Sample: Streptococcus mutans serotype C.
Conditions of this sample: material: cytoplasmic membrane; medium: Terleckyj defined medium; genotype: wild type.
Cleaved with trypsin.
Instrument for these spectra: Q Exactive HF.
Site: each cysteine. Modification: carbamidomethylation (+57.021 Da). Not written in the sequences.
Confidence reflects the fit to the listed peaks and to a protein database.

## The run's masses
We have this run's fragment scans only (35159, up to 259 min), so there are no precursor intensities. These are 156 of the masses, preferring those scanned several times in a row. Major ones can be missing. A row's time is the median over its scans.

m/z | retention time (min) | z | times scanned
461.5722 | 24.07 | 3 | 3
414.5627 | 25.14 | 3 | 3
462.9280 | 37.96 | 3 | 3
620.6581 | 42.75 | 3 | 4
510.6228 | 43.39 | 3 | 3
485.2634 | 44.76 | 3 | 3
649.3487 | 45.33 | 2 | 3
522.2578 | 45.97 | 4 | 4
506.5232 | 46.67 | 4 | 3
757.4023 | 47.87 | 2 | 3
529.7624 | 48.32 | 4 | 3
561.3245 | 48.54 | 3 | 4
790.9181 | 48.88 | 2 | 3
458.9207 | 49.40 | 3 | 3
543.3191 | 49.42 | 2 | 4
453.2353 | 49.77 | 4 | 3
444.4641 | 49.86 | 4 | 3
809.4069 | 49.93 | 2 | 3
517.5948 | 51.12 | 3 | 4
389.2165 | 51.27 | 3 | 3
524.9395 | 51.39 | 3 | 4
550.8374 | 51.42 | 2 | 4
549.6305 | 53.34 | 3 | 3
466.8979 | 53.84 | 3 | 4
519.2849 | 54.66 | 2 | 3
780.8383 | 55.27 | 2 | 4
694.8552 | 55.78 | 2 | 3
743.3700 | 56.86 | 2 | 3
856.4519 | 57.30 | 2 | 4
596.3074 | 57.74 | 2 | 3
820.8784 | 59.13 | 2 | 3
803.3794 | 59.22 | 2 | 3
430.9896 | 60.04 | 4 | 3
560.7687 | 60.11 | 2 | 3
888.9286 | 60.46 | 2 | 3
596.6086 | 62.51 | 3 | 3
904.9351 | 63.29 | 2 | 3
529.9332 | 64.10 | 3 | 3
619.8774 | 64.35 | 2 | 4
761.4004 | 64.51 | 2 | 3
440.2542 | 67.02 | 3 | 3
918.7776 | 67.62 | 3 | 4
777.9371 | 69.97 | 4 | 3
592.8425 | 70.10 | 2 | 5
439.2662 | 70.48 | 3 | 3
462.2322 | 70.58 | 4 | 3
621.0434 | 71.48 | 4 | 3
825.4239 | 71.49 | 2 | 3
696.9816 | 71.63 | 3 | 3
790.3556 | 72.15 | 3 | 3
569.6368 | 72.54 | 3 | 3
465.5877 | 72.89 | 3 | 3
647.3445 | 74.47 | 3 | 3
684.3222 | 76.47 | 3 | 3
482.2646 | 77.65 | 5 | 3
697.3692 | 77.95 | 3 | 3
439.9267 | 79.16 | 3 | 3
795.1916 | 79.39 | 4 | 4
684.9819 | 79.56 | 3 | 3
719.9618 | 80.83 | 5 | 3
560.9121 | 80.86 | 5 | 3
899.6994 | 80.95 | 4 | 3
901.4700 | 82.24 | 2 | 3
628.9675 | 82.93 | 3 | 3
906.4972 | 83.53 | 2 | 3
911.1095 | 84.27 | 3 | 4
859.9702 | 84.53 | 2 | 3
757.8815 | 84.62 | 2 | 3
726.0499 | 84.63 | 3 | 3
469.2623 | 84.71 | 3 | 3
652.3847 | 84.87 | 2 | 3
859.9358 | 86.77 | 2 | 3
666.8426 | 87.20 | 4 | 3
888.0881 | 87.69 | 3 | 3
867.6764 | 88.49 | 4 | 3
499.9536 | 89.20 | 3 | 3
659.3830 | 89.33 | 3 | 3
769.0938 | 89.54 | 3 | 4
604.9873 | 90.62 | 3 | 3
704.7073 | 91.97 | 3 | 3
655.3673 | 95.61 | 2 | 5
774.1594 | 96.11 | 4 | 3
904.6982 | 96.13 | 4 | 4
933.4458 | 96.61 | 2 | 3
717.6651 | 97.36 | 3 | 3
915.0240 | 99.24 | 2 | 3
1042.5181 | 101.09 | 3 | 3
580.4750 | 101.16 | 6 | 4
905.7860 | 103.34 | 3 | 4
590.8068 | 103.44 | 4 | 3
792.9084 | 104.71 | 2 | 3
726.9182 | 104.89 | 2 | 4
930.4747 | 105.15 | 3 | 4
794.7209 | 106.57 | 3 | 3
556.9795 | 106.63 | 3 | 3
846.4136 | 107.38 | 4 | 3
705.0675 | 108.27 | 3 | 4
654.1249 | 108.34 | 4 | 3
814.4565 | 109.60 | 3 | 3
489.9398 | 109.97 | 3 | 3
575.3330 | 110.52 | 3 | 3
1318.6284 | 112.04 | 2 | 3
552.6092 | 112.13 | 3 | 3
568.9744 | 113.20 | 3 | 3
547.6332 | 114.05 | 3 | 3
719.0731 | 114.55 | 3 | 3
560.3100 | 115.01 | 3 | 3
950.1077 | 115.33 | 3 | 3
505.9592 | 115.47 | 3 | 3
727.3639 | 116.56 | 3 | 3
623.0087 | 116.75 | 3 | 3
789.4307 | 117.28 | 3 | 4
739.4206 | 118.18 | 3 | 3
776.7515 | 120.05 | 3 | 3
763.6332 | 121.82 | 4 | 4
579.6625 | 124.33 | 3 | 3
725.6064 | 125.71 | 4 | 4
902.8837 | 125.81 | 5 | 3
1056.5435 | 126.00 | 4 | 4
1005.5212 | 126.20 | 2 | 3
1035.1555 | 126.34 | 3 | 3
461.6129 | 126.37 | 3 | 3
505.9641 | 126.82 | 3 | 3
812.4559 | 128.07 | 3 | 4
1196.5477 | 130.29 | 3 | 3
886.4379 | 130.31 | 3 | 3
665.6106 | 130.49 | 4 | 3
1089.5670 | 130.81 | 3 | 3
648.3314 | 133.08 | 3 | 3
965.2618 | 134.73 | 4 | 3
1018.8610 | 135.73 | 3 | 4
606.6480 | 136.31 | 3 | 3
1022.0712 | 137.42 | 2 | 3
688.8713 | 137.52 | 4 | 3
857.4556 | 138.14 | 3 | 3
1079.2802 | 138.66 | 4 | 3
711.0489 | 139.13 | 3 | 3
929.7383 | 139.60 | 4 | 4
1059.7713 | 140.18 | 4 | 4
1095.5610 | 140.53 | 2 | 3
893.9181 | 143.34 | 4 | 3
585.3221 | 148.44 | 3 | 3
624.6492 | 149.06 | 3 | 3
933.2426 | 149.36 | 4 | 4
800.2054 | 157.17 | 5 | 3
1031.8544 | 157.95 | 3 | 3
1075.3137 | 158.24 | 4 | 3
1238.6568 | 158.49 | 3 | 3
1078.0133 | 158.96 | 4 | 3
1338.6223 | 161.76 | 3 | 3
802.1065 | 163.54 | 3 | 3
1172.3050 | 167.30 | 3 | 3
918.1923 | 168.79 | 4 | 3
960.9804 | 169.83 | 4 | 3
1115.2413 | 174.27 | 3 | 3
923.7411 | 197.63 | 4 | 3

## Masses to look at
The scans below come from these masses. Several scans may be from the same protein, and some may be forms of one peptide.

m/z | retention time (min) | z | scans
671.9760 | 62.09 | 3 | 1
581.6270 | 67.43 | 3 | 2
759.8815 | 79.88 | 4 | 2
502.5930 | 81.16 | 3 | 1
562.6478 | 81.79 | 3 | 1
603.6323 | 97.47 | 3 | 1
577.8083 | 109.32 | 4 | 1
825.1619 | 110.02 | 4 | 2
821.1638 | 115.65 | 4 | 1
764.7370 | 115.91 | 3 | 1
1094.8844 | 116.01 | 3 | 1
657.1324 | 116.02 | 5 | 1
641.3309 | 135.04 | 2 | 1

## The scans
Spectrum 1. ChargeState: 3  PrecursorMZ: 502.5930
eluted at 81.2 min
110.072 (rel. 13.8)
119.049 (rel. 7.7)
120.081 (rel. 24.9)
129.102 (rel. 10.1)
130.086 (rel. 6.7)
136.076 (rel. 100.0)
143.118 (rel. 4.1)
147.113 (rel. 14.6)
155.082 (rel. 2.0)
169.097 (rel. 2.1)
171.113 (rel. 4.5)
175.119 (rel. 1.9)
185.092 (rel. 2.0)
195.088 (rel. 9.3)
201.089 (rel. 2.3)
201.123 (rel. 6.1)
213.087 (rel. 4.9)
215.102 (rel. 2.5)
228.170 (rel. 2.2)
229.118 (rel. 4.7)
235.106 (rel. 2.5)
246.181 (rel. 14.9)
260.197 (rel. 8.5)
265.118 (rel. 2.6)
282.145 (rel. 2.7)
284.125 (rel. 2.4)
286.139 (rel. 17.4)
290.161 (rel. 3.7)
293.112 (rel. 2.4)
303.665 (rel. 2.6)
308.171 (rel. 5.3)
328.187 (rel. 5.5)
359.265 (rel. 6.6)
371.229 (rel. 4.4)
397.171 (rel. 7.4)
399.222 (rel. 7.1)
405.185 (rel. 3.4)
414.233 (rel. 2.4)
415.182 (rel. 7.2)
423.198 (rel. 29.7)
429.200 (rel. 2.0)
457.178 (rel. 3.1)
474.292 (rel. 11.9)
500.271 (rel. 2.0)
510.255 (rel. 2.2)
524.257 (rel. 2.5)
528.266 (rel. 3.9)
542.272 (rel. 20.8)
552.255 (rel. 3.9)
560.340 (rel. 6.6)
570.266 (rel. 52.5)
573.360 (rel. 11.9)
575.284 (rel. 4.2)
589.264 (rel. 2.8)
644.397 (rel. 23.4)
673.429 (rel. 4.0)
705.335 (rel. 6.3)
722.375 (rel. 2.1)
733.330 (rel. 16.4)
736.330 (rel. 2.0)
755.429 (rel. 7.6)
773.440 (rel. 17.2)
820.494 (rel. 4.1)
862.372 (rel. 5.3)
Assignments:
147.113: y1 +K
246.181: y2 +V
359.265: y3 +I
474.292: y4 +D
573.360: y5 +V
644.397: y6 +A
773.440: y7 +E
195.088: b2 +HG
308.171: b3 +L
423.198: b4 +D
570.266: b5 +F
733.330: b6 +Y
862.372: b7 +E
129.102: y1-H2O
130.086: y1-NH3
228.170: y2-H2O
755.429: y7-H2O
290.161: b3-H2O
405.185: b4-H2O
552.255: b5-H2O
542.272: a5
705.335: a6
143.118: internal GL-CO
171.113: internal GL
201.089: internal EA
201.123: internal LD-CO
215.102: internal VD
229.118: internal LD
265.118: internal YE-CO
286.139: internal GLD
293.112: internal YE
328.187: internal VDI
399.222: internal AVDI
415.182: internal EAVD
110.072: immonium H
120.081: immonium F
136.076: immonium Y
Leading candidate: HGLDFYEAVDIVK
Conf.: 99%
Lower-ranked matches: none

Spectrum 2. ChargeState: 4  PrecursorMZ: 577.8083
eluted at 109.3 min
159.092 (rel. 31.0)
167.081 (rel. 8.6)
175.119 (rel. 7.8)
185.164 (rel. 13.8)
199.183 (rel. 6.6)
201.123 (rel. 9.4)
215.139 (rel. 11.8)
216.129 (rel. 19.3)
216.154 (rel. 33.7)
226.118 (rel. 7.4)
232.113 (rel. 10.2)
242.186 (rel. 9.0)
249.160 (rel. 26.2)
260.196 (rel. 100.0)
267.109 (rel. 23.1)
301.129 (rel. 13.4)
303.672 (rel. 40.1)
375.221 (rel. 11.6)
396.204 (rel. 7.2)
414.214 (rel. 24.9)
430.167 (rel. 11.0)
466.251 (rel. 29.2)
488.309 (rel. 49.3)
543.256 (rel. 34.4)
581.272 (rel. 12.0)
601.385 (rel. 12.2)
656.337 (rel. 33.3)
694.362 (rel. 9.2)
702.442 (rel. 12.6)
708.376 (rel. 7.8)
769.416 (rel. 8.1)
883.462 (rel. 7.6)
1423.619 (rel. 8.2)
Assignments:
260.196: y2 +LK
375.221: y3 +D
488.309: y4 +I
601.385: y5 +L
702.442: y6 +T
414.214: b3 +LYH
543.256: b4 +E
656.337: b5 +L
769.416: b6 +I
883.462: b7 +N
242.186: y2-H2O
396.204: b3-H2O
249.160: a2
215.139: internal TL
267.109: internal HE
301.129: internal YH
430.167: internal YHE
159.092: immonium W
Leading candidate: LYHELINKDWFM[Oxidation]TLIDLK
Conf.: 99%
Lower-ranked matches: none

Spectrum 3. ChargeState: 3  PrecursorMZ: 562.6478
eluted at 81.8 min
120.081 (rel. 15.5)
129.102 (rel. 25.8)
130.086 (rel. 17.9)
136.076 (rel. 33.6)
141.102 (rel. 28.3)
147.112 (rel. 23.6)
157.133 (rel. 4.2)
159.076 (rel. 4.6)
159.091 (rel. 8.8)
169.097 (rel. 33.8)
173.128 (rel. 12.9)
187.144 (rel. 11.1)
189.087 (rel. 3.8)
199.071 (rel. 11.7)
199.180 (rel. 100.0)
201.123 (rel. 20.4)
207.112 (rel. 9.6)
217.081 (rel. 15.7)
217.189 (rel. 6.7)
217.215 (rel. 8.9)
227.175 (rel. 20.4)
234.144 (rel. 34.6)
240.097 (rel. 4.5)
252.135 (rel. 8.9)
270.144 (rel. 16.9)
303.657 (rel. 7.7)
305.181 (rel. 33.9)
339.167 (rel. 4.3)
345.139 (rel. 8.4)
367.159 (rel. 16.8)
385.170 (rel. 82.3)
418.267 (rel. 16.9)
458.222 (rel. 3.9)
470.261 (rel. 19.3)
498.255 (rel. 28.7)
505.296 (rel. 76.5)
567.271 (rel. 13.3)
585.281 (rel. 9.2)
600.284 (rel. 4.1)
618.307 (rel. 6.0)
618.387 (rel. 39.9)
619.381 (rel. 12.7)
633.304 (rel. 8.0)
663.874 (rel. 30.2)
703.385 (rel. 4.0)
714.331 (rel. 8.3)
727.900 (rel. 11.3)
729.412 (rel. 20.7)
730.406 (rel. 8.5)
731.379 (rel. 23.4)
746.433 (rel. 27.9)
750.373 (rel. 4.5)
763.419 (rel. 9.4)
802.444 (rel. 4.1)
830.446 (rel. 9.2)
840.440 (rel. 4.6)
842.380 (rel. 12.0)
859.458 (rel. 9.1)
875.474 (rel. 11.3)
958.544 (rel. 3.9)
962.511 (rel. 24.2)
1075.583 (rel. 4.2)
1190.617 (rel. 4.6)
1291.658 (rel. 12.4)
Assignments:
147.112: y1 +K
234.144: y2 +S
305.181: y3 +A
418.267: y4 +L
505.296: y5 +S
618.387: y6 +I
746.433: y7 +Q
875.474: y8 +E
962.511: y9 +S
1075.583: y10 +I
1190.617: y11 +D
1291.658: y12 +T
227.175: b2 +LI
129.102: y1-H2O
130.086: y1-NH3
201.123: y4-NH3(2+)
729.412: y7-NH3
199.180: a2
141.102: internal PA-CO
159.076: internal AS
169.097: internal PA
189.087: internal TD-CO
199.071: internal TD-H2O
217.081: internal TD
252.135: internal PAT-H2O
270.144: internal PAT
345.139: internal SEQ
385.170: internal PATD
458.222: internal ISEQ
498.255: internal PATDI
Leading candidate: LIPATDISEQISLASK
Conf.: 99%
Lower-ranked matches: none

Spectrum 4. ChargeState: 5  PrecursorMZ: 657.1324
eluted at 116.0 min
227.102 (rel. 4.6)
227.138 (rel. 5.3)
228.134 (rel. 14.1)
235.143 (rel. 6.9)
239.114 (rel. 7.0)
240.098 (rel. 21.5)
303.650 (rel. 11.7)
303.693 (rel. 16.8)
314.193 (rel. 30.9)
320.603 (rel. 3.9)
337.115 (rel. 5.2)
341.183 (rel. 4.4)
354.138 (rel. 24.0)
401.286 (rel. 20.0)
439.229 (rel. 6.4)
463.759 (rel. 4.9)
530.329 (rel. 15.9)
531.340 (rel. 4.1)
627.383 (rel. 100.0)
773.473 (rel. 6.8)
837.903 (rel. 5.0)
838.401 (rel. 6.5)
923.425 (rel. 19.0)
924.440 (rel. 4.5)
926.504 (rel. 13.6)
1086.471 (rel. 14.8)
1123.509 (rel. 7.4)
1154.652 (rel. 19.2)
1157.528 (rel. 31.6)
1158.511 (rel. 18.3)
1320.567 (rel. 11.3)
Assignments:
401.286: y3 +LIR
530.329: y4 +E
627.383: y5 +P
314.193: y5(2+)
1154.652: y10
923.425: b9
1086.471: b10 +Y
1157.528: b11 +A
1320.567: b12 +Y
227.102: internal PE
228.134: internal NL
239.114: internal TH
354.138: internal DTH
Leading candidate: GSNLHDLADYAYVQINDTHPSMVIPELIR
Conf.: 90%
Lower-ranked matches: none

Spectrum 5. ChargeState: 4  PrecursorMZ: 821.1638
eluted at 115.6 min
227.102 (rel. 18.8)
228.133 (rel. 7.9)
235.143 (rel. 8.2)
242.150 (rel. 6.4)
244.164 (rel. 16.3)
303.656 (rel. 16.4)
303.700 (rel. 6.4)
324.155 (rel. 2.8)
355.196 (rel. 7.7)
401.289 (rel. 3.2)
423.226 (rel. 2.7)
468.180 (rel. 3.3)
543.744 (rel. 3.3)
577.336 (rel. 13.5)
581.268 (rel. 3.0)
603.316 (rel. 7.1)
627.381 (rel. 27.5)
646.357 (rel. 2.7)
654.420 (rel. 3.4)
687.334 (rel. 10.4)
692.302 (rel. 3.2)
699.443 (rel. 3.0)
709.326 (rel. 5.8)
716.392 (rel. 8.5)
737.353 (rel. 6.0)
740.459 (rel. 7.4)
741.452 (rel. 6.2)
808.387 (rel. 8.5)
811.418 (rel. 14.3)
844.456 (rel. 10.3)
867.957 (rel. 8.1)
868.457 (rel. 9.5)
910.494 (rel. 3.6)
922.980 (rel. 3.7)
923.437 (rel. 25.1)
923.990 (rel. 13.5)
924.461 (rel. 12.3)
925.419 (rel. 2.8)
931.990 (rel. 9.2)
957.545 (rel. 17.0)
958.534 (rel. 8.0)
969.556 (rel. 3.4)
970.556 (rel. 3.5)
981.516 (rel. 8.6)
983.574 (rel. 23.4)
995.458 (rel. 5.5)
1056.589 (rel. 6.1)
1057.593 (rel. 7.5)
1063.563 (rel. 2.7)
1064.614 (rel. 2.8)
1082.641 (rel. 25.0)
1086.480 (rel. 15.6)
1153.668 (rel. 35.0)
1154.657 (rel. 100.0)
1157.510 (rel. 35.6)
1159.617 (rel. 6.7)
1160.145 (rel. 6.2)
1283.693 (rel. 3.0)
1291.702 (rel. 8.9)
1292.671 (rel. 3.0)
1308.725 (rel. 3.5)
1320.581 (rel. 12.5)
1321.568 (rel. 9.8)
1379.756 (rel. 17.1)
The same neutral mass as scan 4, in a different charge state and at about the same time. Recurring here: scan 4's b10, b11, b12, y3, y5 and y10.
Assignments:
401.289: y3 +LIR
627.381: y5 +PE
740.459: y6 +I
970.556: y8 +MV
1057.593: y9 +S
1154.657: y10 +P
1291.702: y11 +H
646.357: y11(2+)
811.418: y14(2+) +NDT
867.957: y15(2+) +I
931.990: y16(2+) +Q
981.516: y17(2+) +V
737.353: b7
808.387: b8 +A
1086.480: b10 +DY
543.744: b10(2+)
1157.510: b11 +A
1320.581: b12 +Y
922.980: y16-H2O(2+)
227.102: internal PE
228.133: internal NL
242.150: internal QI
468.180: internal NDTH
868.457: y15(2+) iso1
Leading candidate: GSNLHDLADYAYVQINDTHPSMVIPELIR
Conf.: 99%
Lower-ranked matches: none
Another precursor seems to contribute: AKVILESIEVPEPVIQLMVEPK (3+), giving y2 244.164, y5 603.316, y6 716.392, y7 844.456, b9 983.574, b10 1082.641, b12 1308.725, y12 1379.756

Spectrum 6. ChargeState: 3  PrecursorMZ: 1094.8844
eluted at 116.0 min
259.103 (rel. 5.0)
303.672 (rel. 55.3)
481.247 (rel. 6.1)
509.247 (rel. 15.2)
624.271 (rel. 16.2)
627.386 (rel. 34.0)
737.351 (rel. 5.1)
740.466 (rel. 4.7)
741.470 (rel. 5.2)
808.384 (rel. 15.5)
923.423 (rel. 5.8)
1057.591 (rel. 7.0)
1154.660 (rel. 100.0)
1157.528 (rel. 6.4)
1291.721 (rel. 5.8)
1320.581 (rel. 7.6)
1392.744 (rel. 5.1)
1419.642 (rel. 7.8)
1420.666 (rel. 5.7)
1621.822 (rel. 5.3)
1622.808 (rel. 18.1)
Assignments:
627.386: y5
740.466: y6 +I
1057.591: y9 +SMV
1154.660: y10 +P
1291.721: y11 +H
1392.744: y12 +T
1621.822: y14 +ND
259.103: b3 +GSN
509.247: b5 +LH
624.271: b6 +D
737.351: b7 +L
808.384: b8 +A
923.423: b9 +D
1157.528: b11 +YA
1320.581: b12 +Y
1419.642: b13 +V
481.247: a5
741.470: y6 iso1
Leading candidate: GSNLHDLADYAYVQINDTHPSMVIPELIR isolated at M+1
Conf.: 90%
Lower-ranked matches: GSNLHDLADYAYVQIN[Deamidated]DTHPSMVIPELIR [10%]
A deamidated peptide is hard to tell from a heavier isotope of the unmodified one.

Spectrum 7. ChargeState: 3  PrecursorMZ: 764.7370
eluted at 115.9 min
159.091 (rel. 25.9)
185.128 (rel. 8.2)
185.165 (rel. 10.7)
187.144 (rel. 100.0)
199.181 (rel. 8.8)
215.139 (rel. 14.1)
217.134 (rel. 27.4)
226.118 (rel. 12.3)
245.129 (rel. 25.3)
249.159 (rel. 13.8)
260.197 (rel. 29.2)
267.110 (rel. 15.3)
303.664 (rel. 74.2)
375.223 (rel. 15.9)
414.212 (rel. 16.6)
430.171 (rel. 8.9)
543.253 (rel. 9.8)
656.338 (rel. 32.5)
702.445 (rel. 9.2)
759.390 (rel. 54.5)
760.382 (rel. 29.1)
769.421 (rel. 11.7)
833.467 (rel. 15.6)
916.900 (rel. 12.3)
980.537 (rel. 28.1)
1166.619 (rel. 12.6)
Compared with scan 2, this peptide measures about 16.01 Da lighter. Recurring here: scan 2's b3, b4, b5, b6, y2, y3 and y6.
Assignments:
260.197: y2 +LK
375.223: y3 +D
702.445: y6 +TLI
833.467: y7 +M
980.537: y8 +F
1166.619: y9 +W
414.212: b3 +LYH
543.253: b4 +E
656.338: b5 +L
769.421: b6 +I
249.159: a2
430.171: internal YHE
159.091: immonium W
Leading candidate: LYHELINKDWFMTLIDLK
Conf.: 90%
Lower-ranked matches: none

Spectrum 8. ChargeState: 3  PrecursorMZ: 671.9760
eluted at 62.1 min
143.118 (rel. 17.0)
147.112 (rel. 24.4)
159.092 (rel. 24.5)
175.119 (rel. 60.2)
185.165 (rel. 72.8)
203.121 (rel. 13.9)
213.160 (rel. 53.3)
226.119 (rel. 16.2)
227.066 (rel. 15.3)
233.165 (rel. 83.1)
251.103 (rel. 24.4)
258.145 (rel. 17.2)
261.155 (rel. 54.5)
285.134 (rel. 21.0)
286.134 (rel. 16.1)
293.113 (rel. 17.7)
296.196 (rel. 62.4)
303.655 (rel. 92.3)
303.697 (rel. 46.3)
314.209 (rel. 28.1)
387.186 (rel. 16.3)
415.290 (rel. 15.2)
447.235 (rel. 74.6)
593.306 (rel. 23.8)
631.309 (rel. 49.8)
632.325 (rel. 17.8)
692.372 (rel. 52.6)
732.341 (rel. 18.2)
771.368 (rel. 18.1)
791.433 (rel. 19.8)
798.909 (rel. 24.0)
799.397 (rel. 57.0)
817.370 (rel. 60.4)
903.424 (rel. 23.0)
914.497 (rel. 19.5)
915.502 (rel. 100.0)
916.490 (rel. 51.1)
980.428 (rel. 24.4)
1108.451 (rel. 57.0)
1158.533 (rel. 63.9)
Assignments:
147.112: y1 +K
261.155: y2 +N
447.235: y3 +W
903.424: y7
258.145: b2 +KE
387.186: b3 +E
631.309: b5 +ML
817.370: b7 +AD
980.428: b8 +Y
771.368: y6-NH3
251.103: b4-NH3(2+)
159.092: immonium W
Leading candidate: KEEMLADYEDQNVWNK isolated at M+2
Conf.: 99%
Lower-ranked matches: none

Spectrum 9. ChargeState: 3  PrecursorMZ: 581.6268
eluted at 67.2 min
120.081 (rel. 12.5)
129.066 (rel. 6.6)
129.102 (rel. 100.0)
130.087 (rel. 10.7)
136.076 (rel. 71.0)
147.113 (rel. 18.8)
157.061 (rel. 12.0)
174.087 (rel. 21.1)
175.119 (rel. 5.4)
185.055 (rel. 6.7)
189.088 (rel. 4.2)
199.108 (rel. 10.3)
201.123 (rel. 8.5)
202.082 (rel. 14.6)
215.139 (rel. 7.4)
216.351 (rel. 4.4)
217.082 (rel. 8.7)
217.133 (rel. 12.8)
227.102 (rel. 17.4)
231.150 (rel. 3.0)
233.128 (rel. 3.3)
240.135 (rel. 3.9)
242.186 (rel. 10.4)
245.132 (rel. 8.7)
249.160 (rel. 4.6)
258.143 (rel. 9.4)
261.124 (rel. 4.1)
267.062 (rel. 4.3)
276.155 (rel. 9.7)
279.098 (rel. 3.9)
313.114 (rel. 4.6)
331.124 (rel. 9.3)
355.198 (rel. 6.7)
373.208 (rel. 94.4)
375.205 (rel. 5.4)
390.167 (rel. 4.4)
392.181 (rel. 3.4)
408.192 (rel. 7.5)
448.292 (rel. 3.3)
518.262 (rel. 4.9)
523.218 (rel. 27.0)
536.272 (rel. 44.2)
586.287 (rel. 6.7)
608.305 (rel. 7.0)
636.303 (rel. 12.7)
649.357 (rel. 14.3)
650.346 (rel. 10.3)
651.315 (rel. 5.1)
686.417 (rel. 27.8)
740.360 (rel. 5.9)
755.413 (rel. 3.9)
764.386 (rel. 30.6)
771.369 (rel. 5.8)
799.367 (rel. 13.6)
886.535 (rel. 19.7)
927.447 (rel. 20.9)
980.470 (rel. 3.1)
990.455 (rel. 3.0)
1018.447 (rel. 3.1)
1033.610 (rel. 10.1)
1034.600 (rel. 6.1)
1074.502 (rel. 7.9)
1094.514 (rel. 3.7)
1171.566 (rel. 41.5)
Assignments:
147.113: y1 +K
276.155: y2 +E
373.208: y3 +P
536.272: y4 +Y
649.357: y5 +I
764.386: y6 +D
927.447: y7 +Y
1171.566: y9 +PF
586.287: y9(2+)
202.082: b2 +NS
331.124: b3 +E
1094.514: b9
129.102: y1-H2O
130.087: y1-NH3
258.143: y2-H2O
355.198: y3-H2O
518.262: y4-H2O
185.055: b2-NH3
313.114: b3-H2O
174.087: a2
189.088: internal SE-CO
199.108: internal PE-CO
217.082: internal SE
227.102: internal PE
233.128: internal YP-CO
242.186: internal LK
261.124: internal YP
279.098: internal YD
390.167: internal YPE
392.181: internal YDI
408.192: internal PFY
523.218: internal PFYD
636.303: internal PFYDI
799.367: internal PFYDIY
120.081: immonium F
136.076: immonium Y
Leading candidate: NSELKPFYDIYPEK
Conf.: 99%
Lower-ranked matches: none

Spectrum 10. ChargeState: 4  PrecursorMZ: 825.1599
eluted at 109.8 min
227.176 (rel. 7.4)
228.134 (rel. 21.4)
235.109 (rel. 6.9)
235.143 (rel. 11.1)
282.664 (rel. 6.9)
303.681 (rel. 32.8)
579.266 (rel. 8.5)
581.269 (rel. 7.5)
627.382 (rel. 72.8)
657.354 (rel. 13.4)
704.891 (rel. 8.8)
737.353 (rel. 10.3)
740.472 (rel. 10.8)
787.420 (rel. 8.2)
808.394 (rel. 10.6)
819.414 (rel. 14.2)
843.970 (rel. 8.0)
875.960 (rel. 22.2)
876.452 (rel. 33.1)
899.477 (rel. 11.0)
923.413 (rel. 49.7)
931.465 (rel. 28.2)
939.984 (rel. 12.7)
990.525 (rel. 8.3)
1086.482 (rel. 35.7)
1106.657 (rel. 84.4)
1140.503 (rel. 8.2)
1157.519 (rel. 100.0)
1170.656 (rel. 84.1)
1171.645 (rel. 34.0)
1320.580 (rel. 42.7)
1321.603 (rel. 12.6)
Compared with scan 5, this peptide measures about 15.98 Da heavier. Recurring here: scan 5's b7, b8, b10, b11, b12, y5 and y6. Shifted by that mass, divided by the ion's charge: that scan's y10 to 1170.656, y14(2+) to 819.414, y15(2+) to 875.960, y16(2+) to 939.984.
Assignments:
627.382: y5
740.472: y6 +I
1170.656: y10
704.891: y12(2+) +TH
819.414: y14(2+) +ND
875.960: y15(2+) +I
939.984: y16(2+) +Q
737.353: b7
808.394: b8 +A
923.413: b9 +D
1086.482: b10 +Y
1157.519: b11 +A
579.266: b11(2+)
1320.580: b12 +Y
1106.657: y10-CH4SO
787.420: y14-CH4SO(2+)
931.465: y16-NH3(2+)
1140.503: b11-NH3
227.176: internal LI
228.134: internal NL
235.109: internal YA
Leading candidate: GSNLHDLADYAYVQINDTHPSM[Oxidation]VIPELIR
Conf.: 90%
Lower-ranked matches: none

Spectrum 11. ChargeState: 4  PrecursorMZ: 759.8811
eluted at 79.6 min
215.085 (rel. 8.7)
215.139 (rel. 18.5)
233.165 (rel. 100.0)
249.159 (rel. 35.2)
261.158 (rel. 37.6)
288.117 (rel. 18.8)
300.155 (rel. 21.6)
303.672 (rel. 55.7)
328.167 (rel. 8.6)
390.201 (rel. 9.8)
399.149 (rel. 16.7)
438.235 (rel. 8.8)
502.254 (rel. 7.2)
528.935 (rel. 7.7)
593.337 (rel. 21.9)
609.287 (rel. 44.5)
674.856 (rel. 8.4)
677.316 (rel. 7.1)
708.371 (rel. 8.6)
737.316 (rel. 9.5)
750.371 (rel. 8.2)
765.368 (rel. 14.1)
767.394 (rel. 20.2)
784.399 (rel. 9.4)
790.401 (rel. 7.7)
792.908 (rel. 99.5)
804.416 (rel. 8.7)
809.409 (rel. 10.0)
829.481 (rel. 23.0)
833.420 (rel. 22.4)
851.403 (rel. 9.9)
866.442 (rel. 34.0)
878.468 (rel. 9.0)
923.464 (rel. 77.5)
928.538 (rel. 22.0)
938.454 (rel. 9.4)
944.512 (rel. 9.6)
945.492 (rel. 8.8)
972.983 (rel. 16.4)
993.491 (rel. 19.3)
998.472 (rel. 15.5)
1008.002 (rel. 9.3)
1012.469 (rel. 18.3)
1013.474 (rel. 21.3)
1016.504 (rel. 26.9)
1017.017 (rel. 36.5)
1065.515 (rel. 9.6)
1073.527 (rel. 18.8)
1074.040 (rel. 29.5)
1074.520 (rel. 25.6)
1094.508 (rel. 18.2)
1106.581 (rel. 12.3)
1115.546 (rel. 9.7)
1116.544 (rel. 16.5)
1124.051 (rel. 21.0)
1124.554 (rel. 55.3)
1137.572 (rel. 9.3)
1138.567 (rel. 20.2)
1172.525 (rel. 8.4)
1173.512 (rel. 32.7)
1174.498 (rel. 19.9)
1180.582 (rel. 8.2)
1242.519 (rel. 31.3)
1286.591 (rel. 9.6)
Assignments:
593.337: y5
708.371: y6 +N[Deamidated]
809.409: y7 +T
1094.508: b9
993.491: b16(2+)
677.316: b11-NH3(2+)
Leading candidate: NSELKPFYDIYPEKFNNKTN[Deamidated]GITFR
Conf.: 55%
Lower-ranked matches: none

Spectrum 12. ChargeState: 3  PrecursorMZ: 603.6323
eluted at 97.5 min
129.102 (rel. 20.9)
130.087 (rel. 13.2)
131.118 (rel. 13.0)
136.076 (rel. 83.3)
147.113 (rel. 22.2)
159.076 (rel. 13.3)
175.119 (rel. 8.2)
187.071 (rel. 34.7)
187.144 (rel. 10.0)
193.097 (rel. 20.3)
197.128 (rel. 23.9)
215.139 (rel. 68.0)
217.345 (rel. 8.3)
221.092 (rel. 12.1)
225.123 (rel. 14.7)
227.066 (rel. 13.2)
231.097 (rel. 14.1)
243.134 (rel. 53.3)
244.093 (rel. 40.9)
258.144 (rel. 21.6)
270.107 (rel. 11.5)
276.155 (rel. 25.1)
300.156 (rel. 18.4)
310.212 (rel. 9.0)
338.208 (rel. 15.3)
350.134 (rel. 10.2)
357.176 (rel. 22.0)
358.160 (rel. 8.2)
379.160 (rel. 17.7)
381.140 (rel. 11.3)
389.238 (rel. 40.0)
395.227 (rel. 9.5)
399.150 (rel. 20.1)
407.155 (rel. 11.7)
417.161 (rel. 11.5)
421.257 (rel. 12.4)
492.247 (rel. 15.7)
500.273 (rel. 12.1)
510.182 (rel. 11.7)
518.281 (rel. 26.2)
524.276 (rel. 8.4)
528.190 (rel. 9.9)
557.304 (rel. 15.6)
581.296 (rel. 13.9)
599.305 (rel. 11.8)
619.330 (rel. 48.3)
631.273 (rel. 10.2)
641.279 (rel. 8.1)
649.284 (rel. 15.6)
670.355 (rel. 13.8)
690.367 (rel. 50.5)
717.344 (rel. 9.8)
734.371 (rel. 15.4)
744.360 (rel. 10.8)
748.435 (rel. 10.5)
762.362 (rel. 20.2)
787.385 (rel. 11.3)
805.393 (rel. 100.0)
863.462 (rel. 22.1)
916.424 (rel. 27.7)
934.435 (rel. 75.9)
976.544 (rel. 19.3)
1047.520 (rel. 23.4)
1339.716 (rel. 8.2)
Assignments:
147.113: y1 +K
276.155: y2 +E
389.238: y3 +L
518.281: y4 +E
619.330: y5 +T
690.367: y6 +A
805.393: y7 +D
934.435: y8 +E
1047.520: y9 +L
243.134: b2 +EL
599.305: b6
762.362: b7 +Y
129.102: y1-H2O
130.087: y1-NH3
258.144: y2-H2O
500.273: y4-H2O
787.385: y7-H2O
916.424: y8-H2O
225.123: b2-H2O
338.208: b3-H2O
395.227: b4-H2O
524.276: b5-H2O
581.296: b6-H2O
744.360: b7-H2O
215.139: a2
734.371: a7
159.076: internal GE-CO
187.071: internal GE
193.097: internal GY-CO
221.092: internal GY
231.097: internal TE
244.093: internal GEG
300.156: internal IGE
350.134: internal EGY
358.160: internal LED
407.155: internal GEGY
417.161: internal EDAT
136.076: immonium Y
Leading candidate: ELIGEGYLEDATELEK
Conf.: 99%
Lower-ranked matches: none
Another precursor seems to contribute: LQDIPEHIDIVDVFR (3+), giving y1 175.119, b3 357.176, y3 421.257, y6 748.435, y7 863.462, y8 976.544

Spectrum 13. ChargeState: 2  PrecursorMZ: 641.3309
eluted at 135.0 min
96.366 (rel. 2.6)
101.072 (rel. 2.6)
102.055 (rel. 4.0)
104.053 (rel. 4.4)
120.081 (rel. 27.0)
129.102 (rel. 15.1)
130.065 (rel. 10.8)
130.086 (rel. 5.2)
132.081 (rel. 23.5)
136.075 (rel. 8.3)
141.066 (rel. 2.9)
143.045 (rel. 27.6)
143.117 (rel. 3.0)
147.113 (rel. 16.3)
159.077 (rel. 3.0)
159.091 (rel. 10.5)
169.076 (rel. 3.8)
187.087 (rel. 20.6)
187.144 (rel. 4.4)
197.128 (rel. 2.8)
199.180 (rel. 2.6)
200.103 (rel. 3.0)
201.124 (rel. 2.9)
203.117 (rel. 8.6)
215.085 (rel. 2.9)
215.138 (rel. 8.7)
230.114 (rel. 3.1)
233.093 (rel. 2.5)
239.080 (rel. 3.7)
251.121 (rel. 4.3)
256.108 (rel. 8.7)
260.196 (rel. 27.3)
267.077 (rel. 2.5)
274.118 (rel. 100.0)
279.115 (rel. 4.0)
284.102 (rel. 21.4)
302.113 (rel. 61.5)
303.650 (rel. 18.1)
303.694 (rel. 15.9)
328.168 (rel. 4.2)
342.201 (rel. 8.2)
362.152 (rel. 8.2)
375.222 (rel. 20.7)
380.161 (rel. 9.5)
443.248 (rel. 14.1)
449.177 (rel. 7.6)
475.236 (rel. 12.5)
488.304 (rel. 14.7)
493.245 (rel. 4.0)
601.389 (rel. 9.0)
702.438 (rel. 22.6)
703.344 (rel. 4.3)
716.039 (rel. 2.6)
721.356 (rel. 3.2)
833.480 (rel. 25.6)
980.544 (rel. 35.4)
Relative to scan 7, this peptide measures about 1010.54 Da lighter. Recurring here: scan 7's y2, y3, y6, y7 and y8.
Assignments:
147.113: y1 +K
260.196: y2 +L
375.222: y3 +D
488.304: y4 +I
601.389: y5 +L
702.438: y6 +T
833.480: y7 +M
980.544: y8 +F
302.113: b2 +DW
449.177: b3 +F
129.102: y1-H2O
130.086: y1-NH3
284.102: b2-H2O
274.118: a2
187.144: internal TL-CO
197.128: internal TL-H2O
215.085: internal MT-H2O
215.138: internal TL
233.093: internal MT
251.121: internal FM-CO
279.115: internal FM
342.201: internal LID
362.152: internal FMT-H2O
380.161: internal FMT
443.248: internal TLID
493.245: internal FMTL
104.053: immonium M
120.081: immonium F
159.091: immonium W
Leading candidate: DWFMTLIDLK
Conf.: 99%
Lower-ranked matches: none

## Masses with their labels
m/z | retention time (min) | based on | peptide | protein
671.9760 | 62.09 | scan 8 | KEEMLADYEDQNVWNK isolated at M+2 | glgP
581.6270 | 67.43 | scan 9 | NSELKPFYDIYPEK | glgP
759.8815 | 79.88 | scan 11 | NSELKPFYDIYPEKFNNKTN[Deamidated]GITFR (uncertain) | glgP, if the peptide is right
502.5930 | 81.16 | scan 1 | HGLDFYEAVDIVK | glgP
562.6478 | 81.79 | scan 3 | LIPATDISEQISLASK | glgP
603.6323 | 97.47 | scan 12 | ELIGEGYLEDATELEK | glgP
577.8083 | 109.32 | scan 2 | LYHELINKDWFM[Oxidation]TLIDLK | glgP
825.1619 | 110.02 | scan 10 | GSNLHDLADYAYVQINDTHPSM[Oxidation]VIPELIR | glgP
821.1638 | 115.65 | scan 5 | GSNLHDLADYAYVQINDTHPSMVIPELIR | glgP
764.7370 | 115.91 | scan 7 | LYHELINKDWFMTLIDLK | glgP
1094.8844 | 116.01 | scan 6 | GSNLHDLADYAYVQINDTHPSMVIPELIR isolated at M+1 | glgP
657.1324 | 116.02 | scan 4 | GSNLHDLADYAYVQINDTHPSMVIPELIR | glgP
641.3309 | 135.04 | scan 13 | DWFMTLIDLK | glgP

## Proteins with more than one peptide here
- Scans 1, 2, 3, 4, 5, 6, 7, 8, 9, 10, 12 and 13: 8 peptides of Alpha-1,4 glucan phosphorylase (glgP, A0AAX1K2T9). These scans cover residues 263-291, 297-309, 394-407, 434-449, 584-599, 691-708 and 714-729 of its 758 residues. Scan 11 may belong here too.